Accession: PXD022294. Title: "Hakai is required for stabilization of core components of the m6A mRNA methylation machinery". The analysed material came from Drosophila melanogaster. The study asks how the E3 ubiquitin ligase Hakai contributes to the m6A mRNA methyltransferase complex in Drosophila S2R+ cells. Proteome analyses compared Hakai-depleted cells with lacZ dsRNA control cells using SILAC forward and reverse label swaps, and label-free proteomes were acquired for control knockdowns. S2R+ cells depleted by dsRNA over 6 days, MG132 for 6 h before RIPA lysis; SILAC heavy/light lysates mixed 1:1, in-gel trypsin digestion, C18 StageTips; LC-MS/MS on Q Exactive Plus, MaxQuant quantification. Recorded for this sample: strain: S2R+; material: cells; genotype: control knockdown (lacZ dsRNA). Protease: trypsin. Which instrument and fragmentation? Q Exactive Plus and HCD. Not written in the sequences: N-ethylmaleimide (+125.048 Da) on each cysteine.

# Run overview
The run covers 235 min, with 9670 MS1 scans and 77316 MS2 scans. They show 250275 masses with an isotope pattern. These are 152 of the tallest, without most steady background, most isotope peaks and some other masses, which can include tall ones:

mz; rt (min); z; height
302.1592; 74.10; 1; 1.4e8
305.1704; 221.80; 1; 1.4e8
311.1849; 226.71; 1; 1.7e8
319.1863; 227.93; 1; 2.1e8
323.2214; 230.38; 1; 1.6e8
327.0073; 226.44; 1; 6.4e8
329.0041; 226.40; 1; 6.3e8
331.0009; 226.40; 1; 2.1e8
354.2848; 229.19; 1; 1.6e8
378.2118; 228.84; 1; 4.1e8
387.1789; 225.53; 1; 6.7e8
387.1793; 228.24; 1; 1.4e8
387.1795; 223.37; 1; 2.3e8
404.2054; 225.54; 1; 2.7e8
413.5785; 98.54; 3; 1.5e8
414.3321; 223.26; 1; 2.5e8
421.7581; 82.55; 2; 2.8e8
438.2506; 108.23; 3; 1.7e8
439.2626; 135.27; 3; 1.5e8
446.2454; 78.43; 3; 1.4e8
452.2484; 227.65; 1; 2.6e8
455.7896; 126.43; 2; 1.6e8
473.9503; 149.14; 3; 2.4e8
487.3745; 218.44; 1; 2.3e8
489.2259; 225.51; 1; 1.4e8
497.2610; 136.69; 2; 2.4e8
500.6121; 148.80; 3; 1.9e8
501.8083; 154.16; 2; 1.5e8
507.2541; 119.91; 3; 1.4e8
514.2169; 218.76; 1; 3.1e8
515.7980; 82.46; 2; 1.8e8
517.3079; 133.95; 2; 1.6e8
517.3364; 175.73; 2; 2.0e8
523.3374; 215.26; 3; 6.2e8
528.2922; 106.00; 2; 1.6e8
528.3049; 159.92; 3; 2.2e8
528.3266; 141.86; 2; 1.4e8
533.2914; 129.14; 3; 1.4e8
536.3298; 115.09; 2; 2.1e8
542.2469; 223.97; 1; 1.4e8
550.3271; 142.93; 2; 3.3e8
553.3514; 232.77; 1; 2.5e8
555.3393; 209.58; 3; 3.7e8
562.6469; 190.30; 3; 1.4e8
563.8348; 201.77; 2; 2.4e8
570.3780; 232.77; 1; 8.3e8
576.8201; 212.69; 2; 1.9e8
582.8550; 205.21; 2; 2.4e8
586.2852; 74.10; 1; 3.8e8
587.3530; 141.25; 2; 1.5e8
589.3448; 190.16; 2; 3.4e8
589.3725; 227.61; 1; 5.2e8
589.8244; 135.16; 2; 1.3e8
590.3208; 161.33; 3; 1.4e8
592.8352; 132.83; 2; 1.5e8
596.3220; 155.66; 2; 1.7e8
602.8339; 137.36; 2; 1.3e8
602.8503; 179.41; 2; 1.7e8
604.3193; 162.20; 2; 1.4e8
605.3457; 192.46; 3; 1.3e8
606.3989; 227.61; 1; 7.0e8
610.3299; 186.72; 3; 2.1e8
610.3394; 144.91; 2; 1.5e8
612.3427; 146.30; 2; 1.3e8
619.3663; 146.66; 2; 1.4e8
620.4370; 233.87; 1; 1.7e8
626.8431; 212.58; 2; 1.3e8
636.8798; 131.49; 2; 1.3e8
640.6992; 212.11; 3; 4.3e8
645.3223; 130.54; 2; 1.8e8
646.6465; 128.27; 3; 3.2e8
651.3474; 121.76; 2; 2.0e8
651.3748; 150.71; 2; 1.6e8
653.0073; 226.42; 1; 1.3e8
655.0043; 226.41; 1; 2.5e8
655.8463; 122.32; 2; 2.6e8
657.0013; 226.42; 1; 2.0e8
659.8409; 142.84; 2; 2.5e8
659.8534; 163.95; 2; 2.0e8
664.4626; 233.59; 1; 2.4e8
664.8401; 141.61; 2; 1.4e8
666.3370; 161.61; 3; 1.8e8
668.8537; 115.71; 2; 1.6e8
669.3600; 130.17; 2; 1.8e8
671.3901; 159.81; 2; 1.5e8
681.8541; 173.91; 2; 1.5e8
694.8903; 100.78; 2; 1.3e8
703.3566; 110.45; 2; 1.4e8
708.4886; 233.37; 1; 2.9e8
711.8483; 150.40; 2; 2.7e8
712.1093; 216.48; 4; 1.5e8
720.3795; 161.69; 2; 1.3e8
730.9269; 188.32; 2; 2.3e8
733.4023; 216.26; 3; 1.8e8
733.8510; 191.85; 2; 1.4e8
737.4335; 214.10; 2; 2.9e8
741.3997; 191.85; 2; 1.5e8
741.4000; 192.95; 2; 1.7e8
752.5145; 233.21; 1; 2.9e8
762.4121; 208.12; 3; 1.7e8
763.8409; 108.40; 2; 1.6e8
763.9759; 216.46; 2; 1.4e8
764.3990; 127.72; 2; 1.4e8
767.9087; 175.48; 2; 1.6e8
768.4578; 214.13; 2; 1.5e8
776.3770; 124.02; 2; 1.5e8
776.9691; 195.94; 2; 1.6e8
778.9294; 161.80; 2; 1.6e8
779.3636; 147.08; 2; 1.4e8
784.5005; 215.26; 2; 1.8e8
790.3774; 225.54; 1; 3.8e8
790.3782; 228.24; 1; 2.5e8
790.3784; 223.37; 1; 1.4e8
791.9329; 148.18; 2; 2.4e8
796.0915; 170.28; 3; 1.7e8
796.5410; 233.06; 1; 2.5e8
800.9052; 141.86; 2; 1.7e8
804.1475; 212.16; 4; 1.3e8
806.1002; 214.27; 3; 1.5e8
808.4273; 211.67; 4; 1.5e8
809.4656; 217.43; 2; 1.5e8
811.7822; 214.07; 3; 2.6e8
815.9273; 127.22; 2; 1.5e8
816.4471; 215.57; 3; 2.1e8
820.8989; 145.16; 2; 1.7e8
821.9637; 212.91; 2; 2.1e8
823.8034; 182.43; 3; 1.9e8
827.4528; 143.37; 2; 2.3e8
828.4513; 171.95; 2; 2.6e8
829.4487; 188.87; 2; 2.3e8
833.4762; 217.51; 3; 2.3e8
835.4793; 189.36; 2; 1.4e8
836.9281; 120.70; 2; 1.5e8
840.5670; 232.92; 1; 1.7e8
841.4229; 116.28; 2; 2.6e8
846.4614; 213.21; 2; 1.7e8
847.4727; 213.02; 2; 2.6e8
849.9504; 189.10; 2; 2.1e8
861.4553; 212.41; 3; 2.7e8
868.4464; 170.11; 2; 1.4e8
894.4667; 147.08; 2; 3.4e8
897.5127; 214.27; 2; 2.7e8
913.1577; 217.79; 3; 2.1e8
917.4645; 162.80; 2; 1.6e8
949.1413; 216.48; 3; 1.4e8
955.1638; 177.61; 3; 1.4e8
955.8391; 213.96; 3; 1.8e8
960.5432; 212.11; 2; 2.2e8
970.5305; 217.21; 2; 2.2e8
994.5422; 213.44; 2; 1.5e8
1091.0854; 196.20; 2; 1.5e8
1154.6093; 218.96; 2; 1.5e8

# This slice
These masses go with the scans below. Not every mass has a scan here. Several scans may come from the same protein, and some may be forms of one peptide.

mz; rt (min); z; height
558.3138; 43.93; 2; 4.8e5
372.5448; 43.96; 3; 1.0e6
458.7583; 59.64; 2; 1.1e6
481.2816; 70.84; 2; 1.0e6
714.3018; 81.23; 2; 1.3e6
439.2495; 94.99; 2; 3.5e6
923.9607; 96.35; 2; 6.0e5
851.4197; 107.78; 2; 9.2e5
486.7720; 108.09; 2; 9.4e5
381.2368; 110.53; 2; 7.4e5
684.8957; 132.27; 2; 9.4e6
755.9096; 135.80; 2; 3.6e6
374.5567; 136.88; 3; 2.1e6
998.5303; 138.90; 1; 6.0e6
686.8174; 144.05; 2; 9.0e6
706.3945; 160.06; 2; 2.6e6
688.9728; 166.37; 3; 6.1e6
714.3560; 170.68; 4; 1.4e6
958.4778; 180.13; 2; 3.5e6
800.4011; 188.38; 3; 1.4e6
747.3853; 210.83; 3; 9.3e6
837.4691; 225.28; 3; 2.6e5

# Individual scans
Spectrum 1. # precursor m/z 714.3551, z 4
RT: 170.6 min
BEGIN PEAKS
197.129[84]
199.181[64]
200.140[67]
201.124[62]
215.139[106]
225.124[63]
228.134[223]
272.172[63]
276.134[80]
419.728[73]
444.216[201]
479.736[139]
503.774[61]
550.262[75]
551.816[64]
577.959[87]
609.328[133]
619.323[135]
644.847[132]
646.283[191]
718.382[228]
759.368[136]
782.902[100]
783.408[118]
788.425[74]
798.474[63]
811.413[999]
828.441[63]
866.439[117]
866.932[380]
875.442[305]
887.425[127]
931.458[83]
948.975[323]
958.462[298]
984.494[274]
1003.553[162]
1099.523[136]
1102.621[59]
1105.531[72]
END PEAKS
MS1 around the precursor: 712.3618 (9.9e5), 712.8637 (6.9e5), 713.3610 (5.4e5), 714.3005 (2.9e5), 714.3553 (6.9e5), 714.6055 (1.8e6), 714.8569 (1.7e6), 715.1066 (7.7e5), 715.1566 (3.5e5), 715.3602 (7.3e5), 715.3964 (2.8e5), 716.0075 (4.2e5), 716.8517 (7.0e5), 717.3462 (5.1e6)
Fragment annotation: none
Proposed sequence: unidentified

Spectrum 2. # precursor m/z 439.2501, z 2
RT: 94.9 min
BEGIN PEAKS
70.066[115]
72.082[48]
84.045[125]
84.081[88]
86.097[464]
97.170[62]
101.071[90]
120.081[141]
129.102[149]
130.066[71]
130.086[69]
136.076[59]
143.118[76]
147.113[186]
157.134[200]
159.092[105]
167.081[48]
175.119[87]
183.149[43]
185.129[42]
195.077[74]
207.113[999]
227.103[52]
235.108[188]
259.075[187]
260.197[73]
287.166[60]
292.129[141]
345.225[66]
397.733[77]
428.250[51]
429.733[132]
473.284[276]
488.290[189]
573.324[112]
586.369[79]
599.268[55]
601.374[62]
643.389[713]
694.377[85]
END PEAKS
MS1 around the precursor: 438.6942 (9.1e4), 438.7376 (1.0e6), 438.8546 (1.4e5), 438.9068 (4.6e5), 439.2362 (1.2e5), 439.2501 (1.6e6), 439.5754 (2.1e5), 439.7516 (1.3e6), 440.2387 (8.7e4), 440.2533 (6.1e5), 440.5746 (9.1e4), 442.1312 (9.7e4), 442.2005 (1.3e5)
Fragment annotation:
ion	m/z
y1 +R	175.119
y3 +VA	345.225
y4 +Q	473.284
y5 +I	586.369
y6 +G	643.389
b2 +SF	235.108
b3 +G	292.129
a2	207.113
imm V	72.082
imm Q-NH3	84.045
imm L/I	86.097
imm Q	101.071
imm F	120.081
Proposed sequence: SFGIQVAR, 0.98

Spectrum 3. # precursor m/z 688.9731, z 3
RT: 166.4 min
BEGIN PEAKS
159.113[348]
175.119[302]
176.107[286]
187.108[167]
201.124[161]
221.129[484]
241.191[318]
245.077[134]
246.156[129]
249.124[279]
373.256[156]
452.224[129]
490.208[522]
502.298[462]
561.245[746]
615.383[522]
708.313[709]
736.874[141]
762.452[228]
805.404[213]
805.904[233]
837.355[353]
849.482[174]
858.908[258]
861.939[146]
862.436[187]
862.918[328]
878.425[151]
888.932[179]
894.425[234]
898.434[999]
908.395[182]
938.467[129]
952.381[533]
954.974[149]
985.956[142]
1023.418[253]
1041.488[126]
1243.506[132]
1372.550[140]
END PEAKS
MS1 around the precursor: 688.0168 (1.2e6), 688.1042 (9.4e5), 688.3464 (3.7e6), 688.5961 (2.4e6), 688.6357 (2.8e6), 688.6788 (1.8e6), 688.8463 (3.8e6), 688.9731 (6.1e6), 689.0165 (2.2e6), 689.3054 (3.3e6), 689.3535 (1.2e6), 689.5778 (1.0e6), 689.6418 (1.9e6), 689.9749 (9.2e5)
Fragment annotation:
ion	m/z
y1 +R	175.119
y3 +SC	490.208
y4 +A	561.245
y5 +F	708.313
y6 +E	837.355
y7 +D	952.381
y8 +A	1023.418
y10 +GY	1243.506
y11 +E	1372.550
y15++	908.395
b2 +FT	249.124
b8	878.425
b9 +Y	1041.488
a2	221.129
int DE	245.077
Proposed sequence: FTSDKLEGYADEFASCR isolated at M+1, 0.99

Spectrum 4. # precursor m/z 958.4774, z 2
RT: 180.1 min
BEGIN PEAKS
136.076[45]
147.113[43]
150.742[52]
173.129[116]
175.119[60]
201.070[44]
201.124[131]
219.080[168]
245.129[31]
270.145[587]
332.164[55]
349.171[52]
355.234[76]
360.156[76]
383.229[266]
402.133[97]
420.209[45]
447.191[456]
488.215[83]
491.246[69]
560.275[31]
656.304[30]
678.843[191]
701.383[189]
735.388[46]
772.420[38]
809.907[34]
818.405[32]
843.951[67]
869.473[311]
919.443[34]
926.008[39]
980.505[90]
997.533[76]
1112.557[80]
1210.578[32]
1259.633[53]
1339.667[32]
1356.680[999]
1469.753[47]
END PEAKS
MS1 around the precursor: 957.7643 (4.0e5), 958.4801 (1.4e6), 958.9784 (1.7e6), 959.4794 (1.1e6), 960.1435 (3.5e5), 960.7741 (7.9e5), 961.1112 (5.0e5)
Fragment annotation:
ion	m/z
y1 +R	175.119
Proposed sequence: GLSTFM[Oxidation]VEM[Oxidation]IETSGIIR, 0.50 / none of these, 0.50

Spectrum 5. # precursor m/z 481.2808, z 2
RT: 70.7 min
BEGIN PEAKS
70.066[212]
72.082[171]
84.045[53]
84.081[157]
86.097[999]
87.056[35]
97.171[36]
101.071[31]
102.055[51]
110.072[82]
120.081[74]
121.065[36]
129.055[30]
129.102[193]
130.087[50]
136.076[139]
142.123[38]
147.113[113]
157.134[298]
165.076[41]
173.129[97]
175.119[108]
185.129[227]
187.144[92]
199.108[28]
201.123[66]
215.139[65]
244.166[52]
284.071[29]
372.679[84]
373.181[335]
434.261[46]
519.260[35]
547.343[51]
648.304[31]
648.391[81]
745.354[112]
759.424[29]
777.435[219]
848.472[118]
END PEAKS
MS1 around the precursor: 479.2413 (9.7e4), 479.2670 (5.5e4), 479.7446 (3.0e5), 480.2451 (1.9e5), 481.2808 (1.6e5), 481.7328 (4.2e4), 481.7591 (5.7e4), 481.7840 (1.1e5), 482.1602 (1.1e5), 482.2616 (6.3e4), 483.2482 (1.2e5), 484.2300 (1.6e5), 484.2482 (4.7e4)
Fragment annotation:
ion	m/z
y1 +K	147.113
y4 +STV	434.261
y5 +L	547.343
y6 +T	648.391
y7 +E	777.435
y8 +A	848.472
b2 +LA	185.129
y1-H2O	129.102
y1-NH3	130.087
y7-H2O	759.424
a2	157.134
int LS-CO	173.129
int TL-CO	187.144
int LS	201.123
int TL	215.139
imm V	72.082
imm E-H2O	84.045
imm K-NH3	84.081
imm L/I	86.097
imm E	102.055
Proposed sequence: LAETLSTVK, 0.99

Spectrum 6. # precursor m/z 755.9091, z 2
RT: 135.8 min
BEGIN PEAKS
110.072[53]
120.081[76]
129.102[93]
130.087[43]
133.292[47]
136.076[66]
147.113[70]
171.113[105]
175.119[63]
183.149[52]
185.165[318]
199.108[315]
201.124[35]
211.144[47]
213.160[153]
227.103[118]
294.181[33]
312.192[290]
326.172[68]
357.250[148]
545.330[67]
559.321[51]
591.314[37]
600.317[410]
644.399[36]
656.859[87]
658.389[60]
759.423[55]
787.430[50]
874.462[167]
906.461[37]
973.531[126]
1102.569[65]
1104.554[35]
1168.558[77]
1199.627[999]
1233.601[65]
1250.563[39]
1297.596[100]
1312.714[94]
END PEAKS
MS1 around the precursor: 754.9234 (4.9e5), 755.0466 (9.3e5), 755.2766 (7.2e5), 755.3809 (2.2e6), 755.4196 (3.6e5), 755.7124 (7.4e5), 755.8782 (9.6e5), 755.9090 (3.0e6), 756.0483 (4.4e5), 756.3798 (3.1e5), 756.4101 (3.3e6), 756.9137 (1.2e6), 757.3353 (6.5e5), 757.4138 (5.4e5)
Fragment annotation:
ion	m/z
y1 +R	175.119
y5	559.321
y6 +V	658.389
y7 +E	787.430
y8 +S	874.462
y9 +V	973.531
y10 +E	1102.569
y11 +P	1199.627
y11++	600.317
y12 +I	1312.714
y12++	656.859
b2 +TP	199.108
b3 +I	312.192
y11-H2O++	591.314
b3-H2O	294.181
a2	171.113
int PI-CO	183.149
int PI	211.144
int PE	227.103
int PEV	326.172
Proposed sequence: TPIPEVSEVSSPIR, 0.99

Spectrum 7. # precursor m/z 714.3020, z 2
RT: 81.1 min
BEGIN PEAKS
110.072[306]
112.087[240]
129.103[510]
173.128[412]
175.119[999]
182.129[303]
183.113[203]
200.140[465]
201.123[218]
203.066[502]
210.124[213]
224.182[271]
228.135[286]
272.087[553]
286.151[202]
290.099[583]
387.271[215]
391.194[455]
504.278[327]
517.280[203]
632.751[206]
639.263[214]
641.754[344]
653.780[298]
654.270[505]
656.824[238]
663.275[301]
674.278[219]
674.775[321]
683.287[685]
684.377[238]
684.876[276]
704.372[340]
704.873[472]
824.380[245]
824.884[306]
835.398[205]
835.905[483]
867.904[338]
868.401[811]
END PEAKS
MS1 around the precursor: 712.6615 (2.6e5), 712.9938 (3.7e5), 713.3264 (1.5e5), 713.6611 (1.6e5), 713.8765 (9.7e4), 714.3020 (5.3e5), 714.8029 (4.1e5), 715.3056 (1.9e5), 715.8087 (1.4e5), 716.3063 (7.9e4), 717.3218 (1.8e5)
Fragment annotation: none
Proposed sequence: unknown

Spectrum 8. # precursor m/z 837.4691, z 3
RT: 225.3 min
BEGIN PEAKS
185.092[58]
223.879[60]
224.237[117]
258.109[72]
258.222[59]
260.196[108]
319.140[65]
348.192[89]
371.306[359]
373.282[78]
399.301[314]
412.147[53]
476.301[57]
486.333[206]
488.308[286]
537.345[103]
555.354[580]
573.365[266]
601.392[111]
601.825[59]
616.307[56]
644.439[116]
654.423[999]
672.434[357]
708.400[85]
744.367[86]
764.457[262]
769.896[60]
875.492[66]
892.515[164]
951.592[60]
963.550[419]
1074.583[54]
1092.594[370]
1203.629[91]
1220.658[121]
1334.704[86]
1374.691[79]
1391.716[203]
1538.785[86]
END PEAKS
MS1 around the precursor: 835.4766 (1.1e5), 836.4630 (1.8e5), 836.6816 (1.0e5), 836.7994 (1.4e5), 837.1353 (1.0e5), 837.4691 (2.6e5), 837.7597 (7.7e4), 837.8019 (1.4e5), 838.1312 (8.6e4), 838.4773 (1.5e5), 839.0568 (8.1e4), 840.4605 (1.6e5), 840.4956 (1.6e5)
Fragment annotation: none
Proposed sequence: unidentified

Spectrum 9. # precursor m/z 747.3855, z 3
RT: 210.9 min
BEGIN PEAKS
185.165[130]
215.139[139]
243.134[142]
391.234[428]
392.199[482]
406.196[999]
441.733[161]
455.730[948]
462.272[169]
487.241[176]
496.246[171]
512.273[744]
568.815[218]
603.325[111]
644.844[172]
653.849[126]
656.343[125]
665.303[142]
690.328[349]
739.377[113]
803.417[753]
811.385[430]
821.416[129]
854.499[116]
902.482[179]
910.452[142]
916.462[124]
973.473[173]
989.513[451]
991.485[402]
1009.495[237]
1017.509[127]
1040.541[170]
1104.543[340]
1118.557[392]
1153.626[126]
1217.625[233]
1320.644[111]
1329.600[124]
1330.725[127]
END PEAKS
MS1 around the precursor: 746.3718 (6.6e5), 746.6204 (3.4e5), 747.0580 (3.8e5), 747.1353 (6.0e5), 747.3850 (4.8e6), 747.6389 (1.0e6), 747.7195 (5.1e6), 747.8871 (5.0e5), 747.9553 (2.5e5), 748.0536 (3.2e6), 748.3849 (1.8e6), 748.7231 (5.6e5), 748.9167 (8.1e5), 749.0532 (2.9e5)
Fragment annotation:
ion	m/z
y3 +PFK	391.234
y4 +A	462.272
y5 +C	690.328
y6 +I	803.417
y7 +V	902.482
y8 +S	989.513
y9 +E	1118.557
b7	821.416
b9 +ST	1009.495
b9-H2O	991.485
b9-H2O++	496.246
b12-H2O	1320.644
a2	185.165
Proposed sequence: VLHELDNSTIESVICAPFK, 0.90

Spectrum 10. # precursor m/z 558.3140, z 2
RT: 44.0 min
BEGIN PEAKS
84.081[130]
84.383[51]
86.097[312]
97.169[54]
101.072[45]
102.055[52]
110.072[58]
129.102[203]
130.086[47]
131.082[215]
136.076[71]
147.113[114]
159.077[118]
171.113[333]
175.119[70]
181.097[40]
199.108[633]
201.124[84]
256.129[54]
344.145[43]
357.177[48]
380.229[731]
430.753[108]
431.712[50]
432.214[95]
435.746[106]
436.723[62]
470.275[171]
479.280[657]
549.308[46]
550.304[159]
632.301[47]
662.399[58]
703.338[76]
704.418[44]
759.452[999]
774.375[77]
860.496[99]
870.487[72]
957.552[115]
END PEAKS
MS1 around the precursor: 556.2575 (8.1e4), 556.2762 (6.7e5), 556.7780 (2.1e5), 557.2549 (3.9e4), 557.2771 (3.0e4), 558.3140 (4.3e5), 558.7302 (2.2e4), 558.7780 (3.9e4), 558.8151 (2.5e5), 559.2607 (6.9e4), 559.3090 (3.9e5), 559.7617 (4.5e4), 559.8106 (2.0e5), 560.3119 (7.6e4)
Fragment annotation:
ion	m/z
y1 +K	147.113
y5	662.399
y6 +P	759.452
y6++	380.229
y7 +T	860.496
y7++	430.753
y8 +P	957.552
y8++	479.280
b2 +SA	159.077
b3 +P	256.129
b4 +T	357.177
y1-H2O	129.102
y1-NH3	130.086
y8-H2O++	470.275
a2	131.082
precursor-H2O++	549.308
int PT-CO	171.113
int PT-H2O	181.097
int PT	199.108
imm K-NH3	84.081
imm Y	136.076
Proposed sequence: SAPTPYVRPK, 0.99

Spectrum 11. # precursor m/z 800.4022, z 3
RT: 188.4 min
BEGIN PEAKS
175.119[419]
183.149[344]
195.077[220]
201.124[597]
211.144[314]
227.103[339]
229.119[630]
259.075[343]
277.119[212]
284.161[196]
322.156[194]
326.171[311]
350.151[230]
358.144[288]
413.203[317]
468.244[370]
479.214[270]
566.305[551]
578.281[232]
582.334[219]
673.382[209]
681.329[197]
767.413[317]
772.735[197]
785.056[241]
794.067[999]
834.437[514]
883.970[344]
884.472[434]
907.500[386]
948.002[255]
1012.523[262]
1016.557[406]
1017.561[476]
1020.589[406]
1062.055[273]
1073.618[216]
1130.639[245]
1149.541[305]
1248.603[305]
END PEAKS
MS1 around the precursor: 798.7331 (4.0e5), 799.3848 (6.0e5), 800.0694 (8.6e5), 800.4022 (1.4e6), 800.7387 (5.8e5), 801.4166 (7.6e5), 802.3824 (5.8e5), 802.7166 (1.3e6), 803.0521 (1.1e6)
Fragment annotation:
ion	m/z
y14++	834.437
y15++ +V	883.970
y16++ +Q	948.002
y17++ +E	1012.523
y18++ +V	1062.055
b2-NH3	259.075
b3-NH3	358.144
precursor-H2O+++	794.067
y15++ isotope	884.472
Proposed sequence: QM[Oxidation]VEQVVDFEAIERGEYLVK isolated at M+1, 0.85 / Q[Deamidated]M[Oxidation]VEQVVDFEAIERGEYLVK, 0.05
The 1 Da shift has two readings: isotope or deamidation.

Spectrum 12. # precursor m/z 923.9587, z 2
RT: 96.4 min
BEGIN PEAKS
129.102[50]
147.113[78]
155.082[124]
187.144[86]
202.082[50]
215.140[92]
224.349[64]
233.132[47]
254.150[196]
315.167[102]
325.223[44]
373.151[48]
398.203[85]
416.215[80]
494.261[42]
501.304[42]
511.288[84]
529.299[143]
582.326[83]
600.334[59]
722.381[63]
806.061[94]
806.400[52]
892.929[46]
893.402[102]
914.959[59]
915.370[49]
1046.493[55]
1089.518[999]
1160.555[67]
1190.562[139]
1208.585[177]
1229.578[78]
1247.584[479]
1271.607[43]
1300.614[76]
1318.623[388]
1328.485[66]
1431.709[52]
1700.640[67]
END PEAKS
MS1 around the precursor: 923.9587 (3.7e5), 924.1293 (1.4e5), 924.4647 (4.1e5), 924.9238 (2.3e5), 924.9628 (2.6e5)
Fragment annotation:
ion	m/z
y8	893.402
y10 +PV	1089.518
y11 +T	1190.562
y12 +G	1247.584
y13 +A	1318.623
y14 +L	1431.709
b2 +TI	215.140
b4 +SN	416.215
b5 +L	529.299
b6 +A	600.334
y12-H2O	1229.578
y13-H2O	1300.614
b4-H2O	398.203
b5-H2O	511.288
b6-H2O	582.326
a2	187.144
a5	501.304
precursor-H2O++	914.959
int SN	202.082
int ISN	315.167
Proposed sequence: TISNLAGTPVTNTEEGSR, 0.90

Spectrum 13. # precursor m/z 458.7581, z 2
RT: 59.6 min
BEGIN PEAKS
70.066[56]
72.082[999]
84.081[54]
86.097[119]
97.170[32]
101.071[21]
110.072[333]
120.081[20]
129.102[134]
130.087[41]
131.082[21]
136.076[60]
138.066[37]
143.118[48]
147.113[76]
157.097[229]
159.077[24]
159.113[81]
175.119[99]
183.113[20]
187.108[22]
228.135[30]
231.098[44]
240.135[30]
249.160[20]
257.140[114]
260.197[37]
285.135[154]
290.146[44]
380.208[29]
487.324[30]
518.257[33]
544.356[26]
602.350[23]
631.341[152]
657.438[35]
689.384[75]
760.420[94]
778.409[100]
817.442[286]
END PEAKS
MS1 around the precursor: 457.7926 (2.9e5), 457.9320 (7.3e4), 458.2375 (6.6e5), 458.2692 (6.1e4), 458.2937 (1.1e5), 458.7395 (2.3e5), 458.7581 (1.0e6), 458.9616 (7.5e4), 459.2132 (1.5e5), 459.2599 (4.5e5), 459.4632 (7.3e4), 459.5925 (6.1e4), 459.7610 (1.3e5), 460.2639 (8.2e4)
Fragment annotation:
ion	m/z
y1 +K	147.113
y2 +I	260.197
y4 +NI	487.324
y5 +D	602.350
y6 +S	689.384
y7 +A	760.420
y8 +G	817.442
b2 +VG	157.097
b3 +A	228.135
y1-NH3	130.087
a2	129.102
int AS-CO	131.082
int AS	159.077
imm V	72.082
imm K-NH3	84.081
imm L/I	86.097
Proposed sequence: VGASDNIIK, 0.99

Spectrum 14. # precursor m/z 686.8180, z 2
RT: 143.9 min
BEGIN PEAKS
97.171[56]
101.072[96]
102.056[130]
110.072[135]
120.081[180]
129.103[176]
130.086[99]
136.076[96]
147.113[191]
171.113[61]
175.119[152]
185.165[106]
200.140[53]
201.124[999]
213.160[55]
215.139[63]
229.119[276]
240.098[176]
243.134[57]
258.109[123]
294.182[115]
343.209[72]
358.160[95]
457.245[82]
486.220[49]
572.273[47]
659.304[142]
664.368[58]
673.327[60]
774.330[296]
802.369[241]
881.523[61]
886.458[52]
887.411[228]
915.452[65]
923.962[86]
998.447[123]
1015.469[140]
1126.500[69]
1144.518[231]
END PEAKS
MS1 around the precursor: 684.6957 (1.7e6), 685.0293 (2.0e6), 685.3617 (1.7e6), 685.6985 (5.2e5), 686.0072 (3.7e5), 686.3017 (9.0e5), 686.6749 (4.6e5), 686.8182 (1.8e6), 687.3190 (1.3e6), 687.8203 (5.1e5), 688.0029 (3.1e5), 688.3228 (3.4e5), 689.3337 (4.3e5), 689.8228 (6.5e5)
Fragment annotation:
ion	m/z
y1 +K	147.113
y2 +F	294.182
y3 +Y	457.245
y4 +D	572.273
y5 +S	659.304
y6 +D	774.330
y7 +L	887.411
y8 +Q	1015.469
y9 +E	1144.518
b2 +DI	229.119
b3 +E	358.160
b4 +Q	486.220
y1-H2O	129.103
y1-NH3	130.086
y8-NH3	998.447
y9-H2O	1126.500
a2	201.124
int IE-CO	215.139
int EQ-H2O	240.098
int IE	243.134
int EQ	258.109
imm Q	101.072
imm E	102.056
imm F	120.081
imm Y	136.076
Proposed sequence: DIEQLDSDYFK, 0.99

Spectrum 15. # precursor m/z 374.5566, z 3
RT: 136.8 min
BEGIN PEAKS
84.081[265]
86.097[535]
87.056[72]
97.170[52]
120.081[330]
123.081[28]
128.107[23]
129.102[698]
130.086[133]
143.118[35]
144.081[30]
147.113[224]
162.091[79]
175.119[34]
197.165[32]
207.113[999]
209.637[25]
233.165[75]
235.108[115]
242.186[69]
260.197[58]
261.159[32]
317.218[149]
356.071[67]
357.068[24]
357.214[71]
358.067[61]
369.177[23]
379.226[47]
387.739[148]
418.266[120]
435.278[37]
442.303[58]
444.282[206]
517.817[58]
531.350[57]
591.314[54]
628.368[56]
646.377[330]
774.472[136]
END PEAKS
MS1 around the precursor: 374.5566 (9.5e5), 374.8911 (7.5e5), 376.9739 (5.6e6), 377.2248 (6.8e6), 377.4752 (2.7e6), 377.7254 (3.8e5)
Fragment annotation:
ion	m/z
y1 +K	147.113
y2 +L	260.197
y3 +G	317.218
y4 +T	418.266
y4++	209.637
y5 +L	531.350
y6 +D	646.377
y7 +K	774.472
y7++	387.739
y8++ +L	444.282
y9++ +F	517.817
b2 +SF	235.108
b5 +LKD	591.314
y1-H2O	129.102
y1-NH3	130.086
y2-H2O	242.186
y6-H2O	628.368
y7-NH3++	379.226
y8-H2O++	435.278
a2	207.113
int FL-CO	233.165
int FL	261.159
int LKD	357.214
imm K-NH3	84.081
imm L/I	86.097
imm F	120.081
Proposed sequence: SFLKDLTGLK, 0.99

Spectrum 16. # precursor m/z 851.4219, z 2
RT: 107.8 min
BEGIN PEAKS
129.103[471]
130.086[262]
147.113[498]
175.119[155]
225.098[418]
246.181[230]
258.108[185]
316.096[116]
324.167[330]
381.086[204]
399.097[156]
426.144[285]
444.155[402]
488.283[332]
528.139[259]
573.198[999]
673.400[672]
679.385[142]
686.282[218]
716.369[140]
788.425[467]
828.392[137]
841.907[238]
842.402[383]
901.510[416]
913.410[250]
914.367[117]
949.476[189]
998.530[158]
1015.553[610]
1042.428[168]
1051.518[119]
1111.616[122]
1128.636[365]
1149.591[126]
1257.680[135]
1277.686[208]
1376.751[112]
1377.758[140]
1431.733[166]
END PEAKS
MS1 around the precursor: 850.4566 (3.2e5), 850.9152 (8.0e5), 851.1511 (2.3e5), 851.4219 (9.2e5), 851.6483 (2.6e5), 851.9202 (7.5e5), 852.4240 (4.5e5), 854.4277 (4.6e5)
Fragment annotation:
ion	m/z
y1 +K	147.113
y2 +V	246.181
y4 +NQ	488.283
y6 +GK	673.400
y7 +D	788.425
y8 +L	901.510
y9 +N	1015.553
y10 +L	1128.636
y11 +E	1257.680
b2 +CS	316.096
b3 +Q	444.155
b4 +E	573.198
b5 +L	686.282
b7 +NL	913.410
y1-H2O	129.103
y1-NH3	130.086
y9-NH3	998.530
y10-NH3	1111.616
b3-H2O	426.144
precursor-H2O++	841.907
precursor-NH3++	842.402
int QE	258.108
Proposed sequence: CSQELNLDGKNQVK isolated at M+1, 0.99

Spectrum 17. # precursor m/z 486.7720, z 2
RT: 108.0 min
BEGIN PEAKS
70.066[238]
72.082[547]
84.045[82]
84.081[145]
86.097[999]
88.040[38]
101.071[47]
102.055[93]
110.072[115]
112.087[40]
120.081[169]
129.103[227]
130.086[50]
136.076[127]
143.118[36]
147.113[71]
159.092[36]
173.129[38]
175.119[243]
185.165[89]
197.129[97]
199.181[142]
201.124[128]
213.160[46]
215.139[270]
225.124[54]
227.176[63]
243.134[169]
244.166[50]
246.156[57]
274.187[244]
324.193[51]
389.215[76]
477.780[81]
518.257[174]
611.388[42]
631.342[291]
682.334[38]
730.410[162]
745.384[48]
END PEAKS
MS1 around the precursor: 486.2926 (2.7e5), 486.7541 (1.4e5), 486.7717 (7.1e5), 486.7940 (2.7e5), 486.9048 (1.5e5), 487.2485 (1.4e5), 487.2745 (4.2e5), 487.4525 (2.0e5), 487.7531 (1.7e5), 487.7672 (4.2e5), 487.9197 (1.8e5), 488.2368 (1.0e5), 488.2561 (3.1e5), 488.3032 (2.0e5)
Fragment annotation:
ion	m/z
y1 +R	175.119
y2 +V	274.187
y3 +D	389.215
y4 +E	518.257
y5 +L	631.342
y6 +V	730.410
b2 +EL	243.134
b2-H2O	225.124
b3-H2O	324.193
a1	102.055
a2	215.139
int LV-CO	185.165
int LV	213.160
imm V	72.082
imm E-H2O	84.045
imm L/I	86.097
imm D	88.040
imm R-NH3	112.087
Proposed sequence: ELVLEDVR, 0.99

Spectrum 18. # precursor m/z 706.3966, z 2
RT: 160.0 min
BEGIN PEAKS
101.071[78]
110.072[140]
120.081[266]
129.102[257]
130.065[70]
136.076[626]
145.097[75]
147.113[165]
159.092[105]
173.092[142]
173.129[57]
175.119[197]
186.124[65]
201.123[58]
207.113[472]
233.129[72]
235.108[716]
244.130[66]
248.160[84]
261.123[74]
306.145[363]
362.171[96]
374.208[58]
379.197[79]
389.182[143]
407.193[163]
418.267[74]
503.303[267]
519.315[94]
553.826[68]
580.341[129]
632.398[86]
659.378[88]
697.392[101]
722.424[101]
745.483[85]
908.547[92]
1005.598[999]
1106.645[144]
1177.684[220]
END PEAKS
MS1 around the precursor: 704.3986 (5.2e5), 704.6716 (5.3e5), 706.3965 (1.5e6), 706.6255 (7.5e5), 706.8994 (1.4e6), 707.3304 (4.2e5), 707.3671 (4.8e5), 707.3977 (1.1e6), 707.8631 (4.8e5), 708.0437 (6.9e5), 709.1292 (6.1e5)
Fragment annotation:
ion	m/z
y1 +K	147.113
y2 +T	248.160
y4 +AV	418.267
y5 +T	519.315
y6 +L	632.398
y7 +L	745.483
y8 +Y	908.547
y9 +P	1005.598
y9++	503.303
y10 +T	1106.645
y10++	553.826
y11 +A	1177.684
b2 +YA	235.108
b3 +A	306.145
b4 +T	407.193
y1-H2O	129.102
y11-H2O++	580.341
b4-H2O	389.182
a2	207.113
a4	379.197
precursor-H2O++	697.392
int AT-CO	145.097
int AT	173.092
int VT-CO	173.129
int VT	201.123
int PY-CO	233.129
int AAT	244.130
int PY	261.123
int TPY	362.171
int PYL	374.208
int PYLLTA	659.378
imm Y	136.076
Proposed sequence: YAATPYLLTAVTK, 0.99

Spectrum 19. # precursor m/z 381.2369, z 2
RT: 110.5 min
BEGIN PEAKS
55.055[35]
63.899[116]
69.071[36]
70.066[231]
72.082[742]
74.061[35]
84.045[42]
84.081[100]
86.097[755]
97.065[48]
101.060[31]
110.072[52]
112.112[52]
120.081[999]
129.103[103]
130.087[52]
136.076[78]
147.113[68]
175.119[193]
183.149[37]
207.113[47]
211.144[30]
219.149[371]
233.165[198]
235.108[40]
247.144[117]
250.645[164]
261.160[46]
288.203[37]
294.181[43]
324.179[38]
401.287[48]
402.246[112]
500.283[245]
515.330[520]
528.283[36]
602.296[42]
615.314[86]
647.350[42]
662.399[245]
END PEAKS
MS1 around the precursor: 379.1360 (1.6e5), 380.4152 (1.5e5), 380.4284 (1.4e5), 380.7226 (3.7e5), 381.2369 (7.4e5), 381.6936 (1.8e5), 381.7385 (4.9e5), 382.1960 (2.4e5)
Fragment annotation:
ion	m/z
y1 +R	175.119
y2 +L	288.203
y4 +GG	402.246
y5 +L	515.330
y6 +F	662.399
b2 +VF	247.144
a2	219.149
int FL-CO	233.165
int FL	261.160
imm V	72.082
imm L/I	86.097
imm F	120.081
Proposed sequence: VFLGGLR, 0.75 / none of these, 0.25

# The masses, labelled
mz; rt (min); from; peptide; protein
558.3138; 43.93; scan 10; SAPTPYVRPK; spel1
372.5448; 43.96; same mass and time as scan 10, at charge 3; SAPTPYVRPK; spel1
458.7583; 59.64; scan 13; VGASDNIIK; spel1
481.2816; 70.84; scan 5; LAETLSTVK; spel1
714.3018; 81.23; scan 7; unassigned; -
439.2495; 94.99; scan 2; SFGIQVAR; spel1
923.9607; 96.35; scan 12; TISNLAGTPVTNTEEGSR; LBR
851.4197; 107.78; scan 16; CSQELNLDGKNQVK isolated at M+1; spel1
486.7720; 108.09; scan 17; ELVLEDVR; spel1
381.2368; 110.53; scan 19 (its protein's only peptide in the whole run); VFLGGLR (uncertain); HDC04652 (Q6IGX1), if the peptide is right (rests on one peptide)
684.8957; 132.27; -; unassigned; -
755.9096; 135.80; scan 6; TPIPEVSEVSSPIR; LBR
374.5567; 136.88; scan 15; SFLKDLTGLK; spel1
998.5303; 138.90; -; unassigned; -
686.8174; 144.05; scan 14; DIEQLDSDYFK; spel1
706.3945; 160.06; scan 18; YAATPYLLTAVTK; LBR
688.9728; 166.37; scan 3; FTSDKLEGYADEFASCR isolated at M+1; spel1
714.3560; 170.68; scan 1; unassigned; -
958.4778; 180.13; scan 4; GLSTFM[Oxidation]VEM[Oxidation]IETSGIIR (uncertain); spel1, if the peptide is right
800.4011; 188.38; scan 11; QM[Oxidation]VEQVVDFEAIERGEYLVK isolated at M+1; spel1
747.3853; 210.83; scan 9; VLHELDNSTIESVICAPFK; spel1
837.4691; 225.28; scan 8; unassigned; -

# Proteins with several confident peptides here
- Scans 2, 3, 5, 9, 10, 11, 13, 14, 15, 16 and 17: 11 peptides of DNA mismatch repair protein spellchecker 1 (spel1, P43248). These scans cover residues 421-469, 497-510, 549-565, 612-621, 629-636, 710-718, 788-796, 823-830 and 899-909 of its 917 residues. Scan 4 may belong here too.
- Scans 6, 12 and 18: 3 peptides of Lamin-B receptor (LBR, Q8MLV1). These scans cover residues 135-148, 227-244 and 585-597 of its 741 residues.